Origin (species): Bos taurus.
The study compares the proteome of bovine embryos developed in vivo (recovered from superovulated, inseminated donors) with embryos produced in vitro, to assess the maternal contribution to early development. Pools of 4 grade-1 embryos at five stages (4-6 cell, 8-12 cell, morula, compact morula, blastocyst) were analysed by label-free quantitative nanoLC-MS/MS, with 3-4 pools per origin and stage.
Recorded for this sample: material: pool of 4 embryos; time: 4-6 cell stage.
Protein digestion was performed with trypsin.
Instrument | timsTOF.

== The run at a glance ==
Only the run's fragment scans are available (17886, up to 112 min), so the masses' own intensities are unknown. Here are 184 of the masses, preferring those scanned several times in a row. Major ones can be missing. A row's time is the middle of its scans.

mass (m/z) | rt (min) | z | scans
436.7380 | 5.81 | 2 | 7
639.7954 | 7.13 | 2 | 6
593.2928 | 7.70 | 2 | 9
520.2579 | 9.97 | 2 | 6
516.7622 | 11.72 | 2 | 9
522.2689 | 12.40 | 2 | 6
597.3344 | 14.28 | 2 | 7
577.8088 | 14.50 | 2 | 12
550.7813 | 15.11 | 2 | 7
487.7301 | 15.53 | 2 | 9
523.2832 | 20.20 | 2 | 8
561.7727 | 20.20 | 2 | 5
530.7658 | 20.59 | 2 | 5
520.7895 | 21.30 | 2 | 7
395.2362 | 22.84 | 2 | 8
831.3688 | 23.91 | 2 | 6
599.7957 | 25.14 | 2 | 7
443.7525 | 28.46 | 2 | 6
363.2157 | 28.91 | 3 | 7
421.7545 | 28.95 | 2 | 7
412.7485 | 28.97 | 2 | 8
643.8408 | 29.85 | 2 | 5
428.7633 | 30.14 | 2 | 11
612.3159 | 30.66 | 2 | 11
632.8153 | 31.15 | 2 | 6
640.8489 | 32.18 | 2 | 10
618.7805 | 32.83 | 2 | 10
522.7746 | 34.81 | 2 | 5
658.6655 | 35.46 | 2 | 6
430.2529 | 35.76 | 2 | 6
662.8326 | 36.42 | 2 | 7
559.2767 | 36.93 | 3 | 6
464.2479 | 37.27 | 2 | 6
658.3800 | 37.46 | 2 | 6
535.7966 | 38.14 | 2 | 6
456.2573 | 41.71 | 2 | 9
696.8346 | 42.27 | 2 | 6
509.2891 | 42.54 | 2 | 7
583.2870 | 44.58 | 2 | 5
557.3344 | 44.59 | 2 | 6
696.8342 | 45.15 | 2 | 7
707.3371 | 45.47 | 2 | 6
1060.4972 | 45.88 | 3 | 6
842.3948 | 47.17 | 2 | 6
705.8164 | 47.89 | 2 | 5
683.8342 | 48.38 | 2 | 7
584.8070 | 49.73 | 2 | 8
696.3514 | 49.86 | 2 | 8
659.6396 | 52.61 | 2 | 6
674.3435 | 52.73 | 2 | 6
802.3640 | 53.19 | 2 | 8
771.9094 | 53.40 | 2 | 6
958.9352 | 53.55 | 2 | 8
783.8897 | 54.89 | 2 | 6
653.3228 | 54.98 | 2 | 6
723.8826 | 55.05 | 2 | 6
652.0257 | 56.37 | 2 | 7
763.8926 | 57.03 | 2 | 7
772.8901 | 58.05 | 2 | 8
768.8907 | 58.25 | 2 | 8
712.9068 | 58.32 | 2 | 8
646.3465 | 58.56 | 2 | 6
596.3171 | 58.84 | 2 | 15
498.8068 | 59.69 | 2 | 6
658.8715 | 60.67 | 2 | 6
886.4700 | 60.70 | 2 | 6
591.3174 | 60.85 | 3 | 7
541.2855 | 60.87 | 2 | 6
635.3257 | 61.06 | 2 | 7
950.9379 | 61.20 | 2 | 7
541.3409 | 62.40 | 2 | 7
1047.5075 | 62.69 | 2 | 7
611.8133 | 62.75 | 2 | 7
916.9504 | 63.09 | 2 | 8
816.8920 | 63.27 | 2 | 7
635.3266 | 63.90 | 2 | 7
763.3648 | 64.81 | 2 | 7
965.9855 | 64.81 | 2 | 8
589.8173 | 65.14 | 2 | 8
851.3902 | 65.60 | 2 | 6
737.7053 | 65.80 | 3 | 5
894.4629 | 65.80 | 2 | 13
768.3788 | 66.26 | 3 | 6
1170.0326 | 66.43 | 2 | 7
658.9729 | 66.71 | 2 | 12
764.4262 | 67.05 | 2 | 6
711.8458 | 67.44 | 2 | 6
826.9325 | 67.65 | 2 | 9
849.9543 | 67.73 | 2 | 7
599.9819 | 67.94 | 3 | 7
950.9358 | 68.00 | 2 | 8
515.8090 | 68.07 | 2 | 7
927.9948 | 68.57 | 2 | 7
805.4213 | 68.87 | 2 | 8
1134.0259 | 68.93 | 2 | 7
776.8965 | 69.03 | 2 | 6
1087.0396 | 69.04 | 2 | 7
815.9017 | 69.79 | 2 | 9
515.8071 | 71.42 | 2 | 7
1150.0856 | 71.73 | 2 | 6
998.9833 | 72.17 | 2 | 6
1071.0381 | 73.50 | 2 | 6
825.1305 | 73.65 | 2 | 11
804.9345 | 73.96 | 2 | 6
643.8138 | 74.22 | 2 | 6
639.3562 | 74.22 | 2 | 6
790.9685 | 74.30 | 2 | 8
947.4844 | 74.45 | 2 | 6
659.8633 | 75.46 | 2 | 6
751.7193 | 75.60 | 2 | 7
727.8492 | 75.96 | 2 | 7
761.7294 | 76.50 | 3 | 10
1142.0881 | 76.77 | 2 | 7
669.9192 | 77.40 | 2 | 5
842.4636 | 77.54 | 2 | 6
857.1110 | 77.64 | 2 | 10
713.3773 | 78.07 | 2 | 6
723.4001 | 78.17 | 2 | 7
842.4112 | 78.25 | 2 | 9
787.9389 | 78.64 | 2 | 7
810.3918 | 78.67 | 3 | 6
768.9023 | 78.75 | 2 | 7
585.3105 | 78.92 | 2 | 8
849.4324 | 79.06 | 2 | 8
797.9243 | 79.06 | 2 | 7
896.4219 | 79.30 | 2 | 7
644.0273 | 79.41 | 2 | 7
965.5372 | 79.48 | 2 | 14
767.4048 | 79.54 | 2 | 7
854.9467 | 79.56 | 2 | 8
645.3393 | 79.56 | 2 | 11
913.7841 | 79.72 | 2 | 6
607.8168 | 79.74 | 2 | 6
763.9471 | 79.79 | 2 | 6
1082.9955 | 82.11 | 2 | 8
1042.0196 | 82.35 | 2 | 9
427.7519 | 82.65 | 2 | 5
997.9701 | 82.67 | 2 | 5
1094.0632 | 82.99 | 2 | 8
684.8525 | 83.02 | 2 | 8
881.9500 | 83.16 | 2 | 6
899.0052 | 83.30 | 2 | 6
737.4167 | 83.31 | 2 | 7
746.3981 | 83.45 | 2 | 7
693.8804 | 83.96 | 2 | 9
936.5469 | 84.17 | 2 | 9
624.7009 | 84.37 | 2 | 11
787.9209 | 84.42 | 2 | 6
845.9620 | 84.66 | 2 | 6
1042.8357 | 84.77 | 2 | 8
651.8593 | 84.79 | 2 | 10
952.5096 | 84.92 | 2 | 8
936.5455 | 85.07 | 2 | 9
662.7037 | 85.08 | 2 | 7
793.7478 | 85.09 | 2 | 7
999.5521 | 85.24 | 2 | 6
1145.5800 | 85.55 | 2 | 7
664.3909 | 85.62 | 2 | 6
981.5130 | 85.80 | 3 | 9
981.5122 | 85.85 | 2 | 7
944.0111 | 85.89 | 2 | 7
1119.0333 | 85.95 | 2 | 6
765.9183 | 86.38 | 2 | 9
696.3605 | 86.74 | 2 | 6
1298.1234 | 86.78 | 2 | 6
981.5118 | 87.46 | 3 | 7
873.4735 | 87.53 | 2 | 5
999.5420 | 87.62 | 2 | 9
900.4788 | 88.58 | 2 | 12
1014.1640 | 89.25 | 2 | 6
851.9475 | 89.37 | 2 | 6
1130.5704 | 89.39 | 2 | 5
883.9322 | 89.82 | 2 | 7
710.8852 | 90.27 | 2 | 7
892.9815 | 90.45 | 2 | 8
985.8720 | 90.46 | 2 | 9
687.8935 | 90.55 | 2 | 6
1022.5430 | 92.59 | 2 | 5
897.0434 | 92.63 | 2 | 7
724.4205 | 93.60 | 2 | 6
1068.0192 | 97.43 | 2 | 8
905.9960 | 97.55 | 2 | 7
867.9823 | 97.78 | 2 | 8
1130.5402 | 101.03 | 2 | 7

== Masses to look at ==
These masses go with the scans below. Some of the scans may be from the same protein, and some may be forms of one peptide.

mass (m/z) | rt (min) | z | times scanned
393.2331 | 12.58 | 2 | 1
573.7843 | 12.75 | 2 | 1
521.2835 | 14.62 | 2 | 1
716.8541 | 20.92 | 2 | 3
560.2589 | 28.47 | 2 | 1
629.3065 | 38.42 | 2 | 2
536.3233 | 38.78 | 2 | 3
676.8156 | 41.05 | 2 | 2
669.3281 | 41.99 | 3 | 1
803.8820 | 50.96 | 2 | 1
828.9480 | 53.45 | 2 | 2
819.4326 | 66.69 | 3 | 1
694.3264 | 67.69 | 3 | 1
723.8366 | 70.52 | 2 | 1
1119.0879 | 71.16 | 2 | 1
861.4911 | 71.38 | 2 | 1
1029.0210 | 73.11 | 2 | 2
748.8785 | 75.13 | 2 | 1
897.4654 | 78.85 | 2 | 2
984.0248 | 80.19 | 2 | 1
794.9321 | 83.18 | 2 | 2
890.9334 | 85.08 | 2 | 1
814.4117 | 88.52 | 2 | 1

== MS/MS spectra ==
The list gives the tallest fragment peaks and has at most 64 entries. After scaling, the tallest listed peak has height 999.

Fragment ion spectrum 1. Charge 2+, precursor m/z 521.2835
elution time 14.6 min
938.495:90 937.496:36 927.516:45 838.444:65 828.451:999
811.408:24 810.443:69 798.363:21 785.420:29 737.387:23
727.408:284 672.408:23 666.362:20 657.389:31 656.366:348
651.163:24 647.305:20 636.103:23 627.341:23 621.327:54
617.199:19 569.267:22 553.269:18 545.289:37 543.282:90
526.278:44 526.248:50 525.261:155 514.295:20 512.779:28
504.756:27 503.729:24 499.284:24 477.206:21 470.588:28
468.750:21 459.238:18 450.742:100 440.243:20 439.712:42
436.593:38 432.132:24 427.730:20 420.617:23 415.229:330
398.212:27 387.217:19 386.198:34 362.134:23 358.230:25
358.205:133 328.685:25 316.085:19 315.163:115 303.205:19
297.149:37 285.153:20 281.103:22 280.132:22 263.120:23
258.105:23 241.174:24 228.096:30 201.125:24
Matches:
* NVTAIQGPGGK | almost certain, 99%
Peak labels: [(297.149, "b(3)-H2O"), (315.163, "b(3)"), (328.685, "y(7)^2"), (358.205, "y(4)"), (386.198, "b(4)"), (415.229, "y(5)"), (499.284, "b(5)"), (512.779, "precursor-NH3^2"), (526.248, "y(6)-NH3"), (543.282, "y(6)"), (627.341, "b(6)"), (656.366, "y(7)"), (666.362, "b(7)-H2O"), (727.408, "y(8)"), (810.443, "y(9)-H2O"), (828.451, "y(9)"), (838.444, "b(9)"), (927.516, "y(10)")]

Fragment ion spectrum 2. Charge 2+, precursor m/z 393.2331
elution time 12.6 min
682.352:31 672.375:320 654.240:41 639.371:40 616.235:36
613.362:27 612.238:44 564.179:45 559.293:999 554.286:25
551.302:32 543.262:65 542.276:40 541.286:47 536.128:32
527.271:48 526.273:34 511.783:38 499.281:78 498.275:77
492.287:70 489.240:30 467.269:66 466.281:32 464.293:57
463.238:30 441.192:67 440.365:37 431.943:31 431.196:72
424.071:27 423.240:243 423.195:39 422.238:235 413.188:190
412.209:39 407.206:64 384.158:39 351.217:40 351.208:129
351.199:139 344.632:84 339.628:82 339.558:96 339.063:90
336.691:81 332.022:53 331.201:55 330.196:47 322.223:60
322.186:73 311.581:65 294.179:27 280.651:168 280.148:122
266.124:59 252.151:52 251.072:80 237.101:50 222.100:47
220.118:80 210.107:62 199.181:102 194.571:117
Matches:
* LLHAGFK | highly likely, 95%
Peak labels: [(199.181, "a(2)"), (266.124, "int HAG"), (280.148, "y(5)^2"), (294.179, "y(2)"), (322.186, "int LHA"), (336.691, "y(6)^2"), (351.199, "y(3)"), (413.188, "int HAGF"), (422.238, "y(4)"), (464.293, "a(5)"), (492.287, "b(5)"), (559.293, "y(5)"), (672.375, "y(6)")]

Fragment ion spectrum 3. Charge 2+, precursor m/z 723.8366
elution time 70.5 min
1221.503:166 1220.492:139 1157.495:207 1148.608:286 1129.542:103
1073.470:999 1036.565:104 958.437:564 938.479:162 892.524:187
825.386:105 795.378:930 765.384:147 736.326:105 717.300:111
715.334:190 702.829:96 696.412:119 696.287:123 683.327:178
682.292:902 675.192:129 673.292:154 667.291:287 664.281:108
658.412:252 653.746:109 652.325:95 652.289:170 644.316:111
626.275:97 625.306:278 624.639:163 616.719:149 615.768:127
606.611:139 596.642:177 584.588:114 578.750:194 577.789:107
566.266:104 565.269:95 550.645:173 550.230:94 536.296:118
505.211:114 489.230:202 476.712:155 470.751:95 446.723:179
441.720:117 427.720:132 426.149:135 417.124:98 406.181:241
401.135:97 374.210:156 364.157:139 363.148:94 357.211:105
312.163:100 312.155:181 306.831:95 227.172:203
Matches:
* LLM(ox)DYLEFC(cam)AR | almost certain, 99%
Peak labels: [(227.172, "b(2)"), (374.210, "b(3)"), (406.181, "y(3)"), (489.230, "b(4)"), (550.230, "int LEFC(cam)"), (652.289, "b(5)"), (664.281, "y(5)-H2O"), (667.291, "y(10)^2"), (682.292, "y(5)"), (715.334, "precursor-NH3^2"), (765.384, "b(6)"), (795.378, "y(6)"), (958.437, "y(7)"), (1073.470, "y(8)"), (1220.492, "y(9)"), (1221.503, "y(9) 13C")]

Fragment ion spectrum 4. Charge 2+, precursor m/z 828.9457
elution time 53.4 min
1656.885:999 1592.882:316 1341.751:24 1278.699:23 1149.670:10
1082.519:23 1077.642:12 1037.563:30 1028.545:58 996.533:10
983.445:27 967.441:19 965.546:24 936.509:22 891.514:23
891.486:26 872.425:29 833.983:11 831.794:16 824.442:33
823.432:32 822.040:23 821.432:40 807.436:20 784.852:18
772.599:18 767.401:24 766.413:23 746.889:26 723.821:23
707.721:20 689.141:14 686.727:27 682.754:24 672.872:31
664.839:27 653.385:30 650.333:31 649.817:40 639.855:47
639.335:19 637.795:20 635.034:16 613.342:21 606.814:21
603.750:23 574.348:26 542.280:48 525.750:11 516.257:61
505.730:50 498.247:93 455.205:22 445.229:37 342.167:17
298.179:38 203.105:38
Matches:
* TTIEAIHGLM(ox)SQVIK | almost certain, 99%
Peak labels: [(203.105, "b(2)"), (298.179, "b(3)-H2O"), (445.229, "b(4)"), (455.205, "int HGLM(ox)"), (498.247, "b(5)-H2O"), (516.257, "b(5)"), (542.280, "b(10)^2"), (574.348, "y(5)"), (649.817, "b(12)^2"), (746.889, "b(14)-H2O^2"), (766.413, "b(7)"), (823.432, "b(8)"), (824.442, "b(8) 13C"), (891.486, "y(8)"), (936.509, "b(9)"), (1028.545, "y(9)"), (1077.642, "y(10)-CH4SO"), (1656.885, "precursor")]

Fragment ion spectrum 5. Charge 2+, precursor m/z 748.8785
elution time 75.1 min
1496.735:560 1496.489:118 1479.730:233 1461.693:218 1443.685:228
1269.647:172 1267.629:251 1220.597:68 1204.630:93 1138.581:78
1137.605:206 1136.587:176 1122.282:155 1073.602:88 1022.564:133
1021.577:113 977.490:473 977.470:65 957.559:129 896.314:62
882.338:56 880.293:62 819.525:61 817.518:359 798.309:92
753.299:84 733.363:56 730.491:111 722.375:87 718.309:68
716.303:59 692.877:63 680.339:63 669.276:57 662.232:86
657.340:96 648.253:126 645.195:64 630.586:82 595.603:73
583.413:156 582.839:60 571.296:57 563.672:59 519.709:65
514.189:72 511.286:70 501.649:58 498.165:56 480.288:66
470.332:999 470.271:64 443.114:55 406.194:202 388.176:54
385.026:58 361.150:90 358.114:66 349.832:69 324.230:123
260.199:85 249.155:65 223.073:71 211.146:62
Matches:
* TQMDGM(ox)SFLPILK | almost certain, 99%
Peak labels: [(260.199, "y(2)"), (361.150, "b(3)"), (470.332, "y(4)"), (511.286, "y(9)^2"), (583.413, "y(5)"), (662.232, "b(6)-H2O"), (730.491, "y(6)"), (817.518, "y(7)"), (896.314, "b(8)-H2O"), (1021.577, "y(9)"), (1136.587, "y(10)"), (1267.629, "y(11)"), (1496.735, "precursor")]

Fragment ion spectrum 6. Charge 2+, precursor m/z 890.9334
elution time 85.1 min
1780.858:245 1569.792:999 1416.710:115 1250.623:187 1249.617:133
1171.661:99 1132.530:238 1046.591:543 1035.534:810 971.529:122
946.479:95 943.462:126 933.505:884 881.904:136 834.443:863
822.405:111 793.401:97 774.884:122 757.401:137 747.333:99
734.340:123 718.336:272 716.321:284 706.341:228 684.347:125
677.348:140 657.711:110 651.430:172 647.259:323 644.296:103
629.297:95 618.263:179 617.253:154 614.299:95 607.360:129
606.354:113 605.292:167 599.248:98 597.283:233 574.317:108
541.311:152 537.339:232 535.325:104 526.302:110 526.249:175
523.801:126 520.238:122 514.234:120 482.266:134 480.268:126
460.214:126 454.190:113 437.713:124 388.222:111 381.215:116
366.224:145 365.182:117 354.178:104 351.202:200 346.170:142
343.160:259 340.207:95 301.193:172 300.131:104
Matches:
* MTLADDVTLDDLIM(ox)AK | highly likely, 90%
Peak labels: [(346.170, "b(3)"), (365.182, "y(3)"), (514.234, "b(5)-H2O"), (574.317, "y(5)-NH3"), (647.259, "b(6)"), (718.336, "y(13)^2"), (757.401, "y(7)-CH4SO"), (774.884, "y(14)^2"), (971.529, "y(9)-CH4SO"), (1035.534, "y(9)"), (1249.617, "y(11)"), (1250.623, "y(11) 13C"), (1416.710, "b(13)"), (1780.858, "precursor")]
Further peaks fit a co-eluting peptide: EYGGLDVLVNNAGIAFK/2 at m/z 890.46, with b(5) 520.238, y(6) 606.354, y(8) 834.443, y(9) 933.505, b(9) 946.479, y(10) 1046.591

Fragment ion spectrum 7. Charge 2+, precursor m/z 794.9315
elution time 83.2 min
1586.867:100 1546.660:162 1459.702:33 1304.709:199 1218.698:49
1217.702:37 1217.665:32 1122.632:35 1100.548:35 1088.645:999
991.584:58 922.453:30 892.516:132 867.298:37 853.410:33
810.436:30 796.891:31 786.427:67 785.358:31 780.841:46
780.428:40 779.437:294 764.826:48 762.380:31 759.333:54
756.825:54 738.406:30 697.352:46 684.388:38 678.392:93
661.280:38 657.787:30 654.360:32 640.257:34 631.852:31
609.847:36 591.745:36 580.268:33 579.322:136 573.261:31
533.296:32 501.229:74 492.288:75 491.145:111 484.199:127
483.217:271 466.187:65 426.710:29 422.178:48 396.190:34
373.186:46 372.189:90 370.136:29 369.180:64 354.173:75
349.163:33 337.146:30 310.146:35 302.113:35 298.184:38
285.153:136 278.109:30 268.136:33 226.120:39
Matches:
* NGLSEPVLTVSLFGR | almost certain, 99%
Peak labels: [(285.153, "b(3)"), (354.173, "b(4)-H2O"), (372.189, "b(4)"), (483.217, "b(5)-H2O"), (484.199, "b(5)-NH3"), (492.288, "y(4)"), (501.229, "b(5)"), (579.322, "y(5)"), (580.268, "b(6)-H2O"), (678.392, "y(6)"), (697.352, "b(7)"), (779.437, "y(7)"), (786.427, "precursor-NH3^2"), (810.436, "b(8)"), (892.516, "y(8)"), (991.584, "y(9)"), (1088.645, "y(10)"), (1217.702, "y(11)"), (1218.698, "y(11) 13C"), (1304.709, "y(12)")]

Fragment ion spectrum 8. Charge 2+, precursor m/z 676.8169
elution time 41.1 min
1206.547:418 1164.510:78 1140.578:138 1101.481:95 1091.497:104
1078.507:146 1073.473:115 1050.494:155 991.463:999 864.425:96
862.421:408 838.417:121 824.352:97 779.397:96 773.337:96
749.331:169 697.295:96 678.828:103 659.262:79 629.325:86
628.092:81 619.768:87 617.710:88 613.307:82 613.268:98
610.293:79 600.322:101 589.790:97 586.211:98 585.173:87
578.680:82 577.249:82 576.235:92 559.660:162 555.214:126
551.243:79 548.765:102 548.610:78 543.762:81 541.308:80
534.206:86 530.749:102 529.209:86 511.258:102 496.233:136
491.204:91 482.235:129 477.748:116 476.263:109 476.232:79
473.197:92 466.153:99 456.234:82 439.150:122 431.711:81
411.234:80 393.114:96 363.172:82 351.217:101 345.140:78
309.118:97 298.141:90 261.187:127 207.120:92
Matches:
* GIC(cam)RDFLESQQ | almost certain, 98%
Peak labels: [(345.140, "y(3)-NH3"), (431.711, "b(7)^2"), (473.197, "y(4)-H2O"), (491.204, "y(4)"), (496.233, "b(8)^2"), (530.749, "b(9)-H2O^2"), (749.331, "b(6)"), (862.421, "b(7)"), (991.463, "b(8)"), (1050.494, "a(9)"), (1078.507, "b(9)"), (1164.510, "y(9)-H2O"), (1206.547, "b(10)")]

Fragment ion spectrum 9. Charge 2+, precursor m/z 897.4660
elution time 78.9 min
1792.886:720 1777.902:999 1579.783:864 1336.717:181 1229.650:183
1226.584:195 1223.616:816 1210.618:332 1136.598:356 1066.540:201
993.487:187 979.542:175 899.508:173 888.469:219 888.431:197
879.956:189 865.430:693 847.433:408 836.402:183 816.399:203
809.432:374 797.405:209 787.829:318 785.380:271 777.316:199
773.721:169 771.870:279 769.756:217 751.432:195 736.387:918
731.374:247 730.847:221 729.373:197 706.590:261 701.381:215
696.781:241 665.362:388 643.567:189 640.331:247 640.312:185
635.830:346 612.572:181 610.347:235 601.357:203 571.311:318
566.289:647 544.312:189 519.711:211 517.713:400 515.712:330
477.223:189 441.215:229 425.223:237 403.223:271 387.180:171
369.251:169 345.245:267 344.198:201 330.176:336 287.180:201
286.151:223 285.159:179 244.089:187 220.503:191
Matches:
* TLQDLSASLEAVYGQAK | almost certain, 99%
Peak labels: [(403.223, "y(4)"), (566.289, "y(5)"), (571.311, "b(5)"), (640.331, "b(6)-H2O"), (665.362, "y(6)"), (701.381, "a(7)"), (729.373, "b(7)"), (736.387, "y(7)"), (816.399, "b(8)"), (847.433, "y(8)-H2O"), (865.430, "y(8)"), (888.469, "precursor-H2O^2"), (1136.598, "y(11)"), (1210.618, "b(12)-H2O"), (1223.616, "y(12)"), (1336.717, "y(13)"), (1579.783, "y(15)")]

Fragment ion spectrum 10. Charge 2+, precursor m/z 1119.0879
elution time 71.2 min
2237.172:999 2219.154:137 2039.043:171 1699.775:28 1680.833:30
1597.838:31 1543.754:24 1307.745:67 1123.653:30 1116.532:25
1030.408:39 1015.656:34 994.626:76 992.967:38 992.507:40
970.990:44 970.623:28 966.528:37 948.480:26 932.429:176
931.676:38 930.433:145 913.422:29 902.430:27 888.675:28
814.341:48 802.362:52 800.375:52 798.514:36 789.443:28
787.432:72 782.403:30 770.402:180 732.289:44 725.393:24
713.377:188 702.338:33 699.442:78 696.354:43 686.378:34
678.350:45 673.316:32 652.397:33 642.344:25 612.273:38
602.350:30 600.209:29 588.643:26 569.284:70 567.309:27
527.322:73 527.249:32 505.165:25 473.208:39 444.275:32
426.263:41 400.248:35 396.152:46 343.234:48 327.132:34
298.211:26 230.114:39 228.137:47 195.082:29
Matches:
* VVVQTDAGC(cam)PSEPVVAALTPVK | almost certain, 99%
Peak labels: [(298.211, "b(3)"), (343.234, "y(3)"), (426.263, "b(4)"), (444.275, "y(4)"), (527.322, "b(5)"), (642.344, "b(6)"), (696.354, "b(7)-NH3"), (699.442, "y(7)"), (713.377, "b(7)"), (725.393, "y(14)-H2O^2"), (770.402, "b(8)"), (798.514, "y(8)"), (913.422, "b(9)-NH3"), (930.433, "b(9)"), (994.626, "y(10)"), (1123.653, "y(11)"), (1307.745, "y(13)"), (1680.833, "b(17)"), (2039.043, "y(20)"), (2237.172, "precursor")]

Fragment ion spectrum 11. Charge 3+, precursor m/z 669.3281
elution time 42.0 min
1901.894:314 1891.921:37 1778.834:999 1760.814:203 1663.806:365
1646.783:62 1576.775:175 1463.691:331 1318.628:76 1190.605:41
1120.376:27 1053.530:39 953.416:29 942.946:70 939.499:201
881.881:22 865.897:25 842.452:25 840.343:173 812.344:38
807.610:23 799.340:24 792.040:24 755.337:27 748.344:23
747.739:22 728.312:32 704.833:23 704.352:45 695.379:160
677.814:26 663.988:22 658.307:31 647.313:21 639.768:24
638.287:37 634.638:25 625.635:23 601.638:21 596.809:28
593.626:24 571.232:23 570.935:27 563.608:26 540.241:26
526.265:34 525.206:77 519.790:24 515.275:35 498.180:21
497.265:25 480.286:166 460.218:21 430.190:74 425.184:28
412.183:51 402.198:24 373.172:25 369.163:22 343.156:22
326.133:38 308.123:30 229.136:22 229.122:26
Matches:
* NLDSLGSEHNPFSQPVHK | almost certain, 99%
Peak labels: [(326.133, "b(3)-NH3"), (343.156, "b(3)"), (373.172, "int DSLG"), (402.198, "a(4)"), (412.183, "b(4)-H2O"), (430.190, "b(4)"), (460.218, "int PFSQ"), (480.286, "y(4)"), (695.379, "y(6)"), (755.337, "b(14)-NH3^2"), (799.340, "b(8)-NH3"), (842.452, "y(7)"), (939.499, "y(8)"), (953.416, "b(9)"), (1053.530, "y(9)"), (1190.605, "y(10)"), (1463.691, "y(13)"), (1576.775, "y(14)"), (1646.783, "y(15)-NH3"), (1663.806, "y(15)"), (1760.814, "y(16)-H2O"), (1778.834, "y(16)"), (1891.921, "y(17)")]

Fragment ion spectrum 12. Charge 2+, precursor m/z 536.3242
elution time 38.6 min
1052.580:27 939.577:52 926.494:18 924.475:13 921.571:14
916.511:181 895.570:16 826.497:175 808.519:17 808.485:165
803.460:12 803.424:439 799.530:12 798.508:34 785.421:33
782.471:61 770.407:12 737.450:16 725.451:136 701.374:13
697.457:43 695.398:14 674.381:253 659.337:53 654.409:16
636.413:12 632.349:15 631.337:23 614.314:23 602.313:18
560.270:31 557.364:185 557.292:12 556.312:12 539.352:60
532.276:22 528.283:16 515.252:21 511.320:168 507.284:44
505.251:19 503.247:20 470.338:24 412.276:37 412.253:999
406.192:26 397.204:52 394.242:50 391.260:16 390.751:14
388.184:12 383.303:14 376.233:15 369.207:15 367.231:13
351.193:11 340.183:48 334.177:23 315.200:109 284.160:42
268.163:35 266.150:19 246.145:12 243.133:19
Matches:
* VSKPVTLEAK | less likely, 35%
Peak labels: [(315.200, "b(3)"), (394.242, "b(4)-H2O"), (412.253, "b(4)"), (511.320, "b(5)"), (697.457, "a(7)"), (725.451, "b(7)")]
Further peaks fit a co-eluting peptide: GPLEYVPPAK/2 at m/z 535.79, with b(3) 268.163, b(5) 560.270, b(6) 659.337, y(7) 803.424, y(8) 916.511

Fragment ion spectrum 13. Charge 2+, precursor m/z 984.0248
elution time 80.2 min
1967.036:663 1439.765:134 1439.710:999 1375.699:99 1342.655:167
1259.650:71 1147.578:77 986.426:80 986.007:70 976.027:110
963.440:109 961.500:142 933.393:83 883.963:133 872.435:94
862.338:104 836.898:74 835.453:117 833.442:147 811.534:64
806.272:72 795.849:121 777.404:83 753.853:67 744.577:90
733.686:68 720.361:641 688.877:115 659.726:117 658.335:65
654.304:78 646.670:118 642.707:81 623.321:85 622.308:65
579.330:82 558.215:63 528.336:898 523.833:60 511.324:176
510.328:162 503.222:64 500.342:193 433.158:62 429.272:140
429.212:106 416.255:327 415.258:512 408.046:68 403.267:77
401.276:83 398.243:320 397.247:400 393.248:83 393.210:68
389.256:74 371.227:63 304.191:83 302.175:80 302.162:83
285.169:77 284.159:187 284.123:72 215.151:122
Matches:
* TVTLIPGD(-h2o)GIGPEISAAVM(ox)K | less likely, 35%
Peak labels: [(284.123, "int GPE"), (284.159, "b(3)-H2O"), (302.175, "b(3)"), (393.210, "y(3)"), (397.247, "b(4)-H2O"), (415.258, "b(4)"), (500.342, "a(5)"), (510.328, "b(5)-H2O"), (528.336, "b(5)"), (622.308, "y(6)"), (720.361, "y(15)^2"), (833.442, "y(17)^2"), (883.963, "y(18)^2"), (961.500, "y(9)"), (1342.655, "y(14)"), (1439.710, "y(15)"), (1967.036, "precursor")]

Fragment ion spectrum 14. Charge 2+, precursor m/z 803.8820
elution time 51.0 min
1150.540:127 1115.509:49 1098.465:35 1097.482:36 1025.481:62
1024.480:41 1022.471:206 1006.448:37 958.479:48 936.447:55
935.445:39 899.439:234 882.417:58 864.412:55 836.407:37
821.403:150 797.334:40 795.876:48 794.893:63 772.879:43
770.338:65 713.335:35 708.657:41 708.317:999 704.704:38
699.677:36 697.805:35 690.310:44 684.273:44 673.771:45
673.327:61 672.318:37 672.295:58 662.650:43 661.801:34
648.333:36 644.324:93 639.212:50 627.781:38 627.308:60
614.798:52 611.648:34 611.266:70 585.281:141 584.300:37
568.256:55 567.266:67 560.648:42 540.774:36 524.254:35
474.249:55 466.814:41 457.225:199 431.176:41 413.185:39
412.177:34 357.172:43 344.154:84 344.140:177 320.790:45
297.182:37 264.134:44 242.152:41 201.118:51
Matches:
* DLDLQSNLPM(ox)SETK | almost certain, 99%
Peak labels: [(201.118, "a(2)"), (344.140, "b(3)"), (357.172, "int DLQ"), (457.225, "b(4)"), (567.266, "y(10)-NH3^2"), (568.256, "b(5)-NH3"), (585.281, "b(5)"), (611.266, "y(5)"), (644.324, "a(6)"), (672.318, "b(6)"), (690.310, "y(6)-H2O"), (708.317, "y(6)"), (821.403, "y(7)"), (882.417, "b(8)-NH3"), (899.439, "b(8)"), (935.445, "y(8)"), (958.479, "y(9)-CH4SO"), (1022.471, "y(9)"), (1150.540, "y(10)")]

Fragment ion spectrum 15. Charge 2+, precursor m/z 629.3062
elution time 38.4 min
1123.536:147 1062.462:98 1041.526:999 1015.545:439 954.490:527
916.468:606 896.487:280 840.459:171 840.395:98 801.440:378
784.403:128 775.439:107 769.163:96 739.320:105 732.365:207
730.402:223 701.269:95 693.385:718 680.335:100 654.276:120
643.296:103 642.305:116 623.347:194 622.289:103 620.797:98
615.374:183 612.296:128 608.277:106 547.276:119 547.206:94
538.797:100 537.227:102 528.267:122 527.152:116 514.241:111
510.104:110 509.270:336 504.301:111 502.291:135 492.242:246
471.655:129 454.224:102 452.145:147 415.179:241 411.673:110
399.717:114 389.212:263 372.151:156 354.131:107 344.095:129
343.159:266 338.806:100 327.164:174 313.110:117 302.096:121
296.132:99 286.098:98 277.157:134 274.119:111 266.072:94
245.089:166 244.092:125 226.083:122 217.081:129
Matches:
* SESGGFAIQAYK | highly likely, 90%
Peak labels: [(217.081, "b(2)"), (286.098, "b(3)-H2O"), (492.242, "y(4)-NH3"), (509.270, "y(4)"), (547.206, "b(6)-H2O"), (620.797, "precursor-NH3^2"), (693.385, "y(6)"), (840.459, "y(7)"), (954.490, "y(9)"), (1041.526, "y(10)")]
Further peaks fit a co-eluting peptide: NEVDADLINAGK/2 at m/z 629.82, with b(2) 244.092, b(3) 343.159, y(4) 389.212, y(5) 502.291, y(6) 615.374, y(7) 730.402, y(8) 801.440, y(9) 916.468

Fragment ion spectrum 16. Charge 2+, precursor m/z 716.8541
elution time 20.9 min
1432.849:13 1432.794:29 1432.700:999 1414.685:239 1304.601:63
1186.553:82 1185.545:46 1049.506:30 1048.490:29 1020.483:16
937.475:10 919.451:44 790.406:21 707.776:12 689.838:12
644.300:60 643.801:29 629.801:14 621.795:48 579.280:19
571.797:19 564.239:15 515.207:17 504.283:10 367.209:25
Matches:
* EYDRLLEEHTK | highly likely, 90%
Peak labels: [(367.209, "y(3)-H2O"), (504.283, "y(8)-H2O^2"), (564.239, "b(4)"), (643.801, "b(10)^2"), (790.406, "b(6)"), (919.451, "b(7)"), (1048.490, "b(8)"), (1185.545, "b(9)"), (1432.700, "precursor")]

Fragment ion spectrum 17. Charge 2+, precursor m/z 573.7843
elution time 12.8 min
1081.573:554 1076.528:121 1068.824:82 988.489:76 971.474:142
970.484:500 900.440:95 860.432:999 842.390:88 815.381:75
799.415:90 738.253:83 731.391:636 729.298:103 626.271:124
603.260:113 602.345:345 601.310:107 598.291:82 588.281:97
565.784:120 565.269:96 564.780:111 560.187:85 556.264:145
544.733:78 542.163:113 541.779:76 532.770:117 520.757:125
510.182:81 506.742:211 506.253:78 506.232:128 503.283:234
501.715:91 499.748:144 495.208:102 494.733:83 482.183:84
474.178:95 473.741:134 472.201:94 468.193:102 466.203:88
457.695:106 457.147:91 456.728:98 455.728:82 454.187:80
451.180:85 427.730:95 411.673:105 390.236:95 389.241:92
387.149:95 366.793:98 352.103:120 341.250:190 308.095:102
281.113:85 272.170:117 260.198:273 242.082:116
Matches:
* ASQEEVNEIK | almost certain, 99%
Peak labels: [(260.198, "y(2)"), (387.149, "int QEE"), (389.241, "y(3)"), (472.201, "int EEVN"), (474.178, "int SQEE"), (503.283, "y(4)"), (564.780, "precursor-H2O^2"), (565.269, "precursor-NH3^2"), (602.345, "y(5)"), (626.271, "b(6)-H2O"), (731.391, "y(6)"), (860.432, "y(7)"), (970.484, "y(8)-H2O"), (971.474, "y(8)-NH3"), (988.489, "y(8)")]

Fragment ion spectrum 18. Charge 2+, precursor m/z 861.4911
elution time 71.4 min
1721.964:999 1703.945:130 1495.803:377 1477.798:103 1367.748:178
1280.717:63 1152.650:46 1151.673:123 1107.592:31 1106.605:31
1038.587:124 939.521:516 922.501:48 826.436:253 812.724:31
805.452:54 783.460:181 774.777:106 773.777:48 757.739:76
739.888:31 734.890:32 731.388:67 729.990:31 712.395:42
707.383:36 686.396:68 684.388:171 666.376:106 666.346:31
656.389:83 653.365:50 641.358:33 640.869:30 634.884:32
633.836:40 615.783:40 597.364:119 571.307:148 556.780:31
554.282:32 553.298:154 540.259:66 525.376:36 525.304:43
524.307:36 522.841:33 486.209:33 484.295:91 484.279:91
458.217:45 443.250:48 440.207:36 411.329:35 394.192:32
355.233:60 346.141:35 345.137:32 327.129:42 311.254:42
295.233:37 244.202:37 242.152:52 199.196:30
Matches:
* LIQSELVLNDLHLSK | almost certain, 99%
Peak labels: [(327.129, "int QSE-H2O"), (345.137, "int QSE"), (355.233, "b(3)"), (553.298, "b(5)-H2O"), (554.282, "b(5)-NH3"), (571.307, "b(5)"), (597.364, "y(5)"), (666.376, "b(6)-H2O"), (684.388, "b(6)"), (712.395, "y(6)"), (739.888, "y(13)-NH3^2"), (783.460, "b(7)"), (826.436, "y(7)"), (922.501, "y(8)-NH3"), (939.521, "y(8)"), (1038.587, "y(9)"), (1107.592, "b(10)-H2O"), (1151.673, "y(10)"), (1280.717, "y(11)"), (1367.748, "y(12)"), (1477.798, "y(13)-H2O"), (1495.803, "y(13)"), (1721.964, "precursor")]

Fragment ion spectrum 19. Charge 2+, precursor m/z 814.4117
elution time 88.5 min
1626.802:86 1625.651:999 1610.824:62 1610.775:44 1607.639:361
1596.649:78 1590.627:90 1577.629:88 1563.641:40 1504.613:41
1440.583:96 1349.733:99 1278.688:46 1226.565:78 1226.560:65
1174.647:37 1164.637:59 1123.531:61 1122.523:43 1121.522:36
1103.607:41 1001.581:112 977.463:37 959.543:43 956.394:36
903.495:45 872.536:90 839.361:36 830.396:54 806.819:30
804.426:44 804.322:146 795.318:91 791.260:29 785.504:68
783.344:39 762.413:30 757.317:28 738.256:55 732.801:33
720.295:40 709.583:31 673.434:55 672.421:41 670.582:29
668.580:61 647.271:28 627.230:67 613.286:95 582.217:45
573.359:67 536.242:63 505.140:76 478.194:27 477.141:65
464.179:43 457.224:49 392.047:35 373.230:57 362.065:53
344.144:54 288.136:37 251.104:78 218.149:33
Matches:
* DYANYESLVEIIAK | almost certain, 99%
Peak labels: [(218.149, "y(2)"), (251.104, "a(2)"), (464.179, "b(4)"), (573.359, "y(5)"), (627.230, "b(5)"), (672.421, "y(6)"), (738.256, "b(6)-H2O"), (785.504, "y(7)"), (872.536, "y(8)"), (956.394, "b(8)"), (1001.581, "y(9)"), (1164.637, "y(10)"), (1278.688, "y(11)"), (1349.733, "y(12)")]

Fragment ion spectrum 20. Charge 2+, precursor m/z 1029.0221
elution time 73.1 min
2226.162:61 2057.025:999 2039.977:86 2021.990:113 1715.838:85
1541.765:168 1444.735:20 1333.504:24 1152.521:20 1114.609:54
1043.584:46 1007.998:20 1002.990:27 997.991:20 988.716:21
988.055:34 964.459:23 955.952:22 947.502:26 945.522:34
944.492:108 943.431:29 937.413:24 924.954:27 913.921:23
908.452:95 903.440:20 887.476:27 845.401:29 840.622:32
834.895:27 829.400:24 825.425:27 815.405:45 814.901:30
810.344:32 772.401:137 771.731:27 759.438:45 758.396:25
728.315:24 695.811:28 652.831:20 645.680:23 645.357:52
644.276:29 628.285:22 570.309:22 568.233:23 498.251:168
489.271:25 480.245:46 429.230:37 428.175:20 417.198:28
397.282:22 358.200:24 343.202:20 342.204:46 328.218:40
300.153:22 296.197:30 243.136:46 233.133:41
Matches:
* EIVSSPTNDAVGELEQQLK | almost certain, 99%
Peak labels: [(243.136, "b(2)"), (300.153, "int GEL"), (342.204, "b(3)"), (428.175, "int PTND"), (429.230, "b(4)"), (498.251, "b(5)-H2O"), (645.357, "y(5)"), (814.901, "y(15)^2"), (815.405, "y(15)^2 13C"), (887.476, "y(7)"), (943.431, "b(9)"), (944.492, "y(8)"), (1043.584, "y(9)"), (1114.609, "y(10)"), (1444.735, "y(13)"), (1541.765, "y(14)"), (1715.838, "y(16)"), (2057.025, "precursor")]

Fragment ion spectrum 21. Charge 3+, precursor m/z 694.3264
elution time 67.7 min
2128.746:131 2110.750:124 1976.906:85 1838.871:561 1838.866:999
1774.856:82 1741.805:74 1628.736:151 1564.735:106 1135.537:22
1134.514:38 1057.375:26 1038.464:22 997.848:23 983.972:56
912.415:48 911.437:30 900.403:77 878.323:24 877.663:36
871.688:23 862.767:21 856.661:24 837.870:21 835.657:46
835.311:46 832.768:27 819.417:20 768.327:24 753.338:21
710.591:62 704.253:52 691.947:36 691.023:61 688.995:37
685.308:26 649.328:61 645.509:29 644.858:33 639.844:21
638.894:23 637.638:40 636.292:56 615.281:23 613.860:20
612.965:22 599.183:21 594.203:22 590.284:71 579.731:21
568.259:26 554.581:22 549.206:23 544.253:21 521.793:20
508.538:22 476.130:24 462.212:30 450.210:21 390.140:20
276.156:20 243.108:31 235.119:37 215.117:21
Matches:
* NGAPIIM(ox)SFPHFYQADEK | almost certain, 99%
Peak labels: [(215.117, "a(3)"), (243.108, "b(3)"), (276.156, "y(2)"), (462.212, "y(4)"), (590.284, "y(5)"), (753.338, "y(6)"), (900.403, "y(7)"), (911.437, "y(15)-NH3^2"), (983.972, "y(17)^2"), (1134.514, "y(9)"), (1564.735, "y(13)-CH4SO"), (1628.736, "y(13)"), (1741.805, "y(14)"), (1838.871, "y(15)")]

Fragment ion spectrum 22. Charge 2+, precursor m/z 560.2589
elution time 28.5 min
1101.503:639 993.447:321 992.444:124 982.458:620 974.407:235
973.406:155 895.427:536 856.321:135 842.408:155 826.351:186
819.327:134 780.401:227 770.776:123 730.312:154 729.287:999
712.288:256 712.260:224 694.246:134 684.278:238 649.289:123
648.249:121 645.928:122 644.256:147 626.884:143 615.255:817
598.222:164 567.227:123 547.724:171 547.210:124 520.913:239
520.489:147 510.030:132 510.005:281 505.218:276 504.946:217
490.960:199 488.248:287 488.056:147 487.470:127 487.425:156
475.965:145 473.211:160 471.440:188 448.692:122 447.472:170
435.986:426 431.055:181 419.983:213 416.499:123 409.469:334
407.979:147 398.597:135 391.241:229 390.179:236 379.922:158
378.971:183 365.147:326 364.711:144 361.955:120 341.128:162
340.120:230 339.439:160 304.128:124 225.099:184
Matches:
* HSDFQNPFK | almost certain, 99%
Peak labels: [(225.099, "b(2)"), (340.120, "b(3)"), (365.147, "b(6)^2"), (390.179, "int FQN"), (391.241, "y(3)"), (488.248, "y(4)-NH3"), (598.222, "b(5)-NH3"), (615.255, "b(5)"), (712.260, "b(6)-NH3"), (729.287, "b(6)"), (780.401, "y(6)"), (826.351, "b(7)"), (895.427, "y(7)"), (973.406, "b(8)"), (982.458, "y(8)")]

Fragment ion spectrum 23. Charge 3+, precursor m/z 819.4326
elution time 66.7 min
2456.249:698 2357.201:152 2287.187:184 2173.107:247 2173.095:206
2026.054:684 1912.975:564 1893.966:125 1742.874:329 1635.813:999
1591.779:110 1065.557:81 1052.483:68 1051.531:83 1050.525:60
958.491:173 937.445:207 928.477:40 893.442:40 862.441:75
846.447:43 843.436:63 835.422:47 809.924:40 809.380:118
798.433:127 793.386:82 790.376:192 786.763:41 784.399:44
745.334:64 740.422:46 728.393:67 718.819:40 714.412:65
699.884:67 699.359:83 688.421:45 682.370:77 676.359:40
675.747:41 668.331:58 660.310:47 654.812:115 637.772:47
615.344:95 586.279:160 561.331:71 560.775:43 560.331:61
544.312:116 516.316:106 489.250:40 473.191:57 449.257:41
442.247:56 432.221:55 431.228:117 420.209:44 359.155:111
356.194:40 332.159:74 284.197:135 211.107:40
Matches:
* VALM(ox)LGIGTEGPHVGLVQASEHPK | highly likely, 90%
Peak labels: [(284.197, "b(3)"), (332.159, "int ALM(ox)"), (431.228, "b(4)"), (516.316, "a(5)"), (544.312, "b(5)"), (668.331, "y(6)"), (699.884, "y(13)^2"), (714.412, "b(7)"), (728.393, "y(14)^2"), (784.399, "y(15)-NH3^2"), (843.436, "y(16)^2"), (928.477, "y(18)^2"), (1065.557, "y(10)"), (1742.874, "y(17)"), (1912.975, "y(19)"), (2026.054, "y(20)"), (2173.107, "y(21)"), (2357.201, "y(23)")]

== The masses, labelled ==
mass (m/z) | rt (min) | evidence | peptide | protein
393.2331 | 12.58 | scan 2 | LLHAGFK | F2
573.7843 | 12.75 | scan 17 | ASQEEVNEIK | RNF20
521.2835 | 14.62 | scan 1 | NVTAIQGPGGK | a variant or close relative of IDH3A
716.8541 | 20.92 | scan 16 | EYDRLLEEHTK | BCAP31
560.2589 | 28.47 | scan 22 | HSDFQNPFK | CCDC134
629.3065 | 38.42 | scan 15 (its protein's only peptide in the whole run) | SESGGFAIQAYK | P33MONOX (rests on one peptide)
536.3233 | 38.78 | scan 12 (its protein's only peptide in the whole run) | VSKPVTLEAK (only a guess) | FRMD4B, if the peptide is right (rests on one peptide)
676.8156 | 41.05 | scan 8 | GIC(cam)RDFLESQQ | COCH
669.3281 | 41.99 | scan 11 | NLDSLGSEHNPFSQPVHK | CRYBG1
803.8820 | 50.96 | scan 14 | DLDLQSNLPM(ox)SETK | CRYBG1
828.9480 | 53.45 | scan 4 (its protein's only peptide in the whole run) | TTIEAIHGLM(ox)SQVIK | COPS5 (rests on one peptide)
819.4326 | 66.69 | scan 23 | VALM(ox)LGIGTEGPHVGLVQASEHPK | COCH
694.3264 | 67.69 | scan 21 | NGAPIIM(ox)SFPHFYQADEK | SCARB2
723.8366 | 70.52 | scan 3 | LLM(ox)DYLEFC(cam)AR | BCL2L10
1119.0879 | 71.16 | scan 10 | VVVQTDAGC(cam)PSEPVVAALTPVK | CRYBG1
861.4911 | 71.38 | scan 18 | LIQSELVLNDLHLSK | TRIP11
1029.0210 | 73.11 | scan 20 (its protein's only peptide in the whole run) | EIVSSPTNDAVGELEQQLK | HOOK1 (rests on one peptide)
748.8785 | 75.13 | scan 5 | TQMDGM(ox)SFLPILK | GNS
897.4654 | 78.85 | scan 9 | TLQDLSASLEAVYGQAK | STK31
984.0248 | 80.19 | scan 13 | TVTLIPGD(-h2o)GIGPEISAAVM(ox)K (only a guess) | IDH3A, if the peptide is right
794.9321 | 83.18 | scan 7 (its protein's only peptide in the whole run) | NGLSEPVLTVSLFGR | VNN2 (rests on one peptide)
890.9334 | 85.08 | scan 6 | MTLADDVTLDDLIM(ox)AK | PSMC1
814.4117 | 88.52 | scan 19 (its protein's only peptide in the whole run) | DYANYESLVEIIAK | MTRF1L (rests on one peptide)

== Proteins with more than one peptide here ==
- Scans 8 and 23: 2 peptides of Cochlin (COCH, Q5EA64). These scans cover residues 191-214 and 540-550 of its 550 residues.
- Scans 10, 11 and 14: 3 peptides of Crystallin beta-gamma domain containing 1 (CRYBG1, A0A3Q1MCW7). These scans cover residues 652-669, 766-787 and 1331-1344 of its 2118 residues.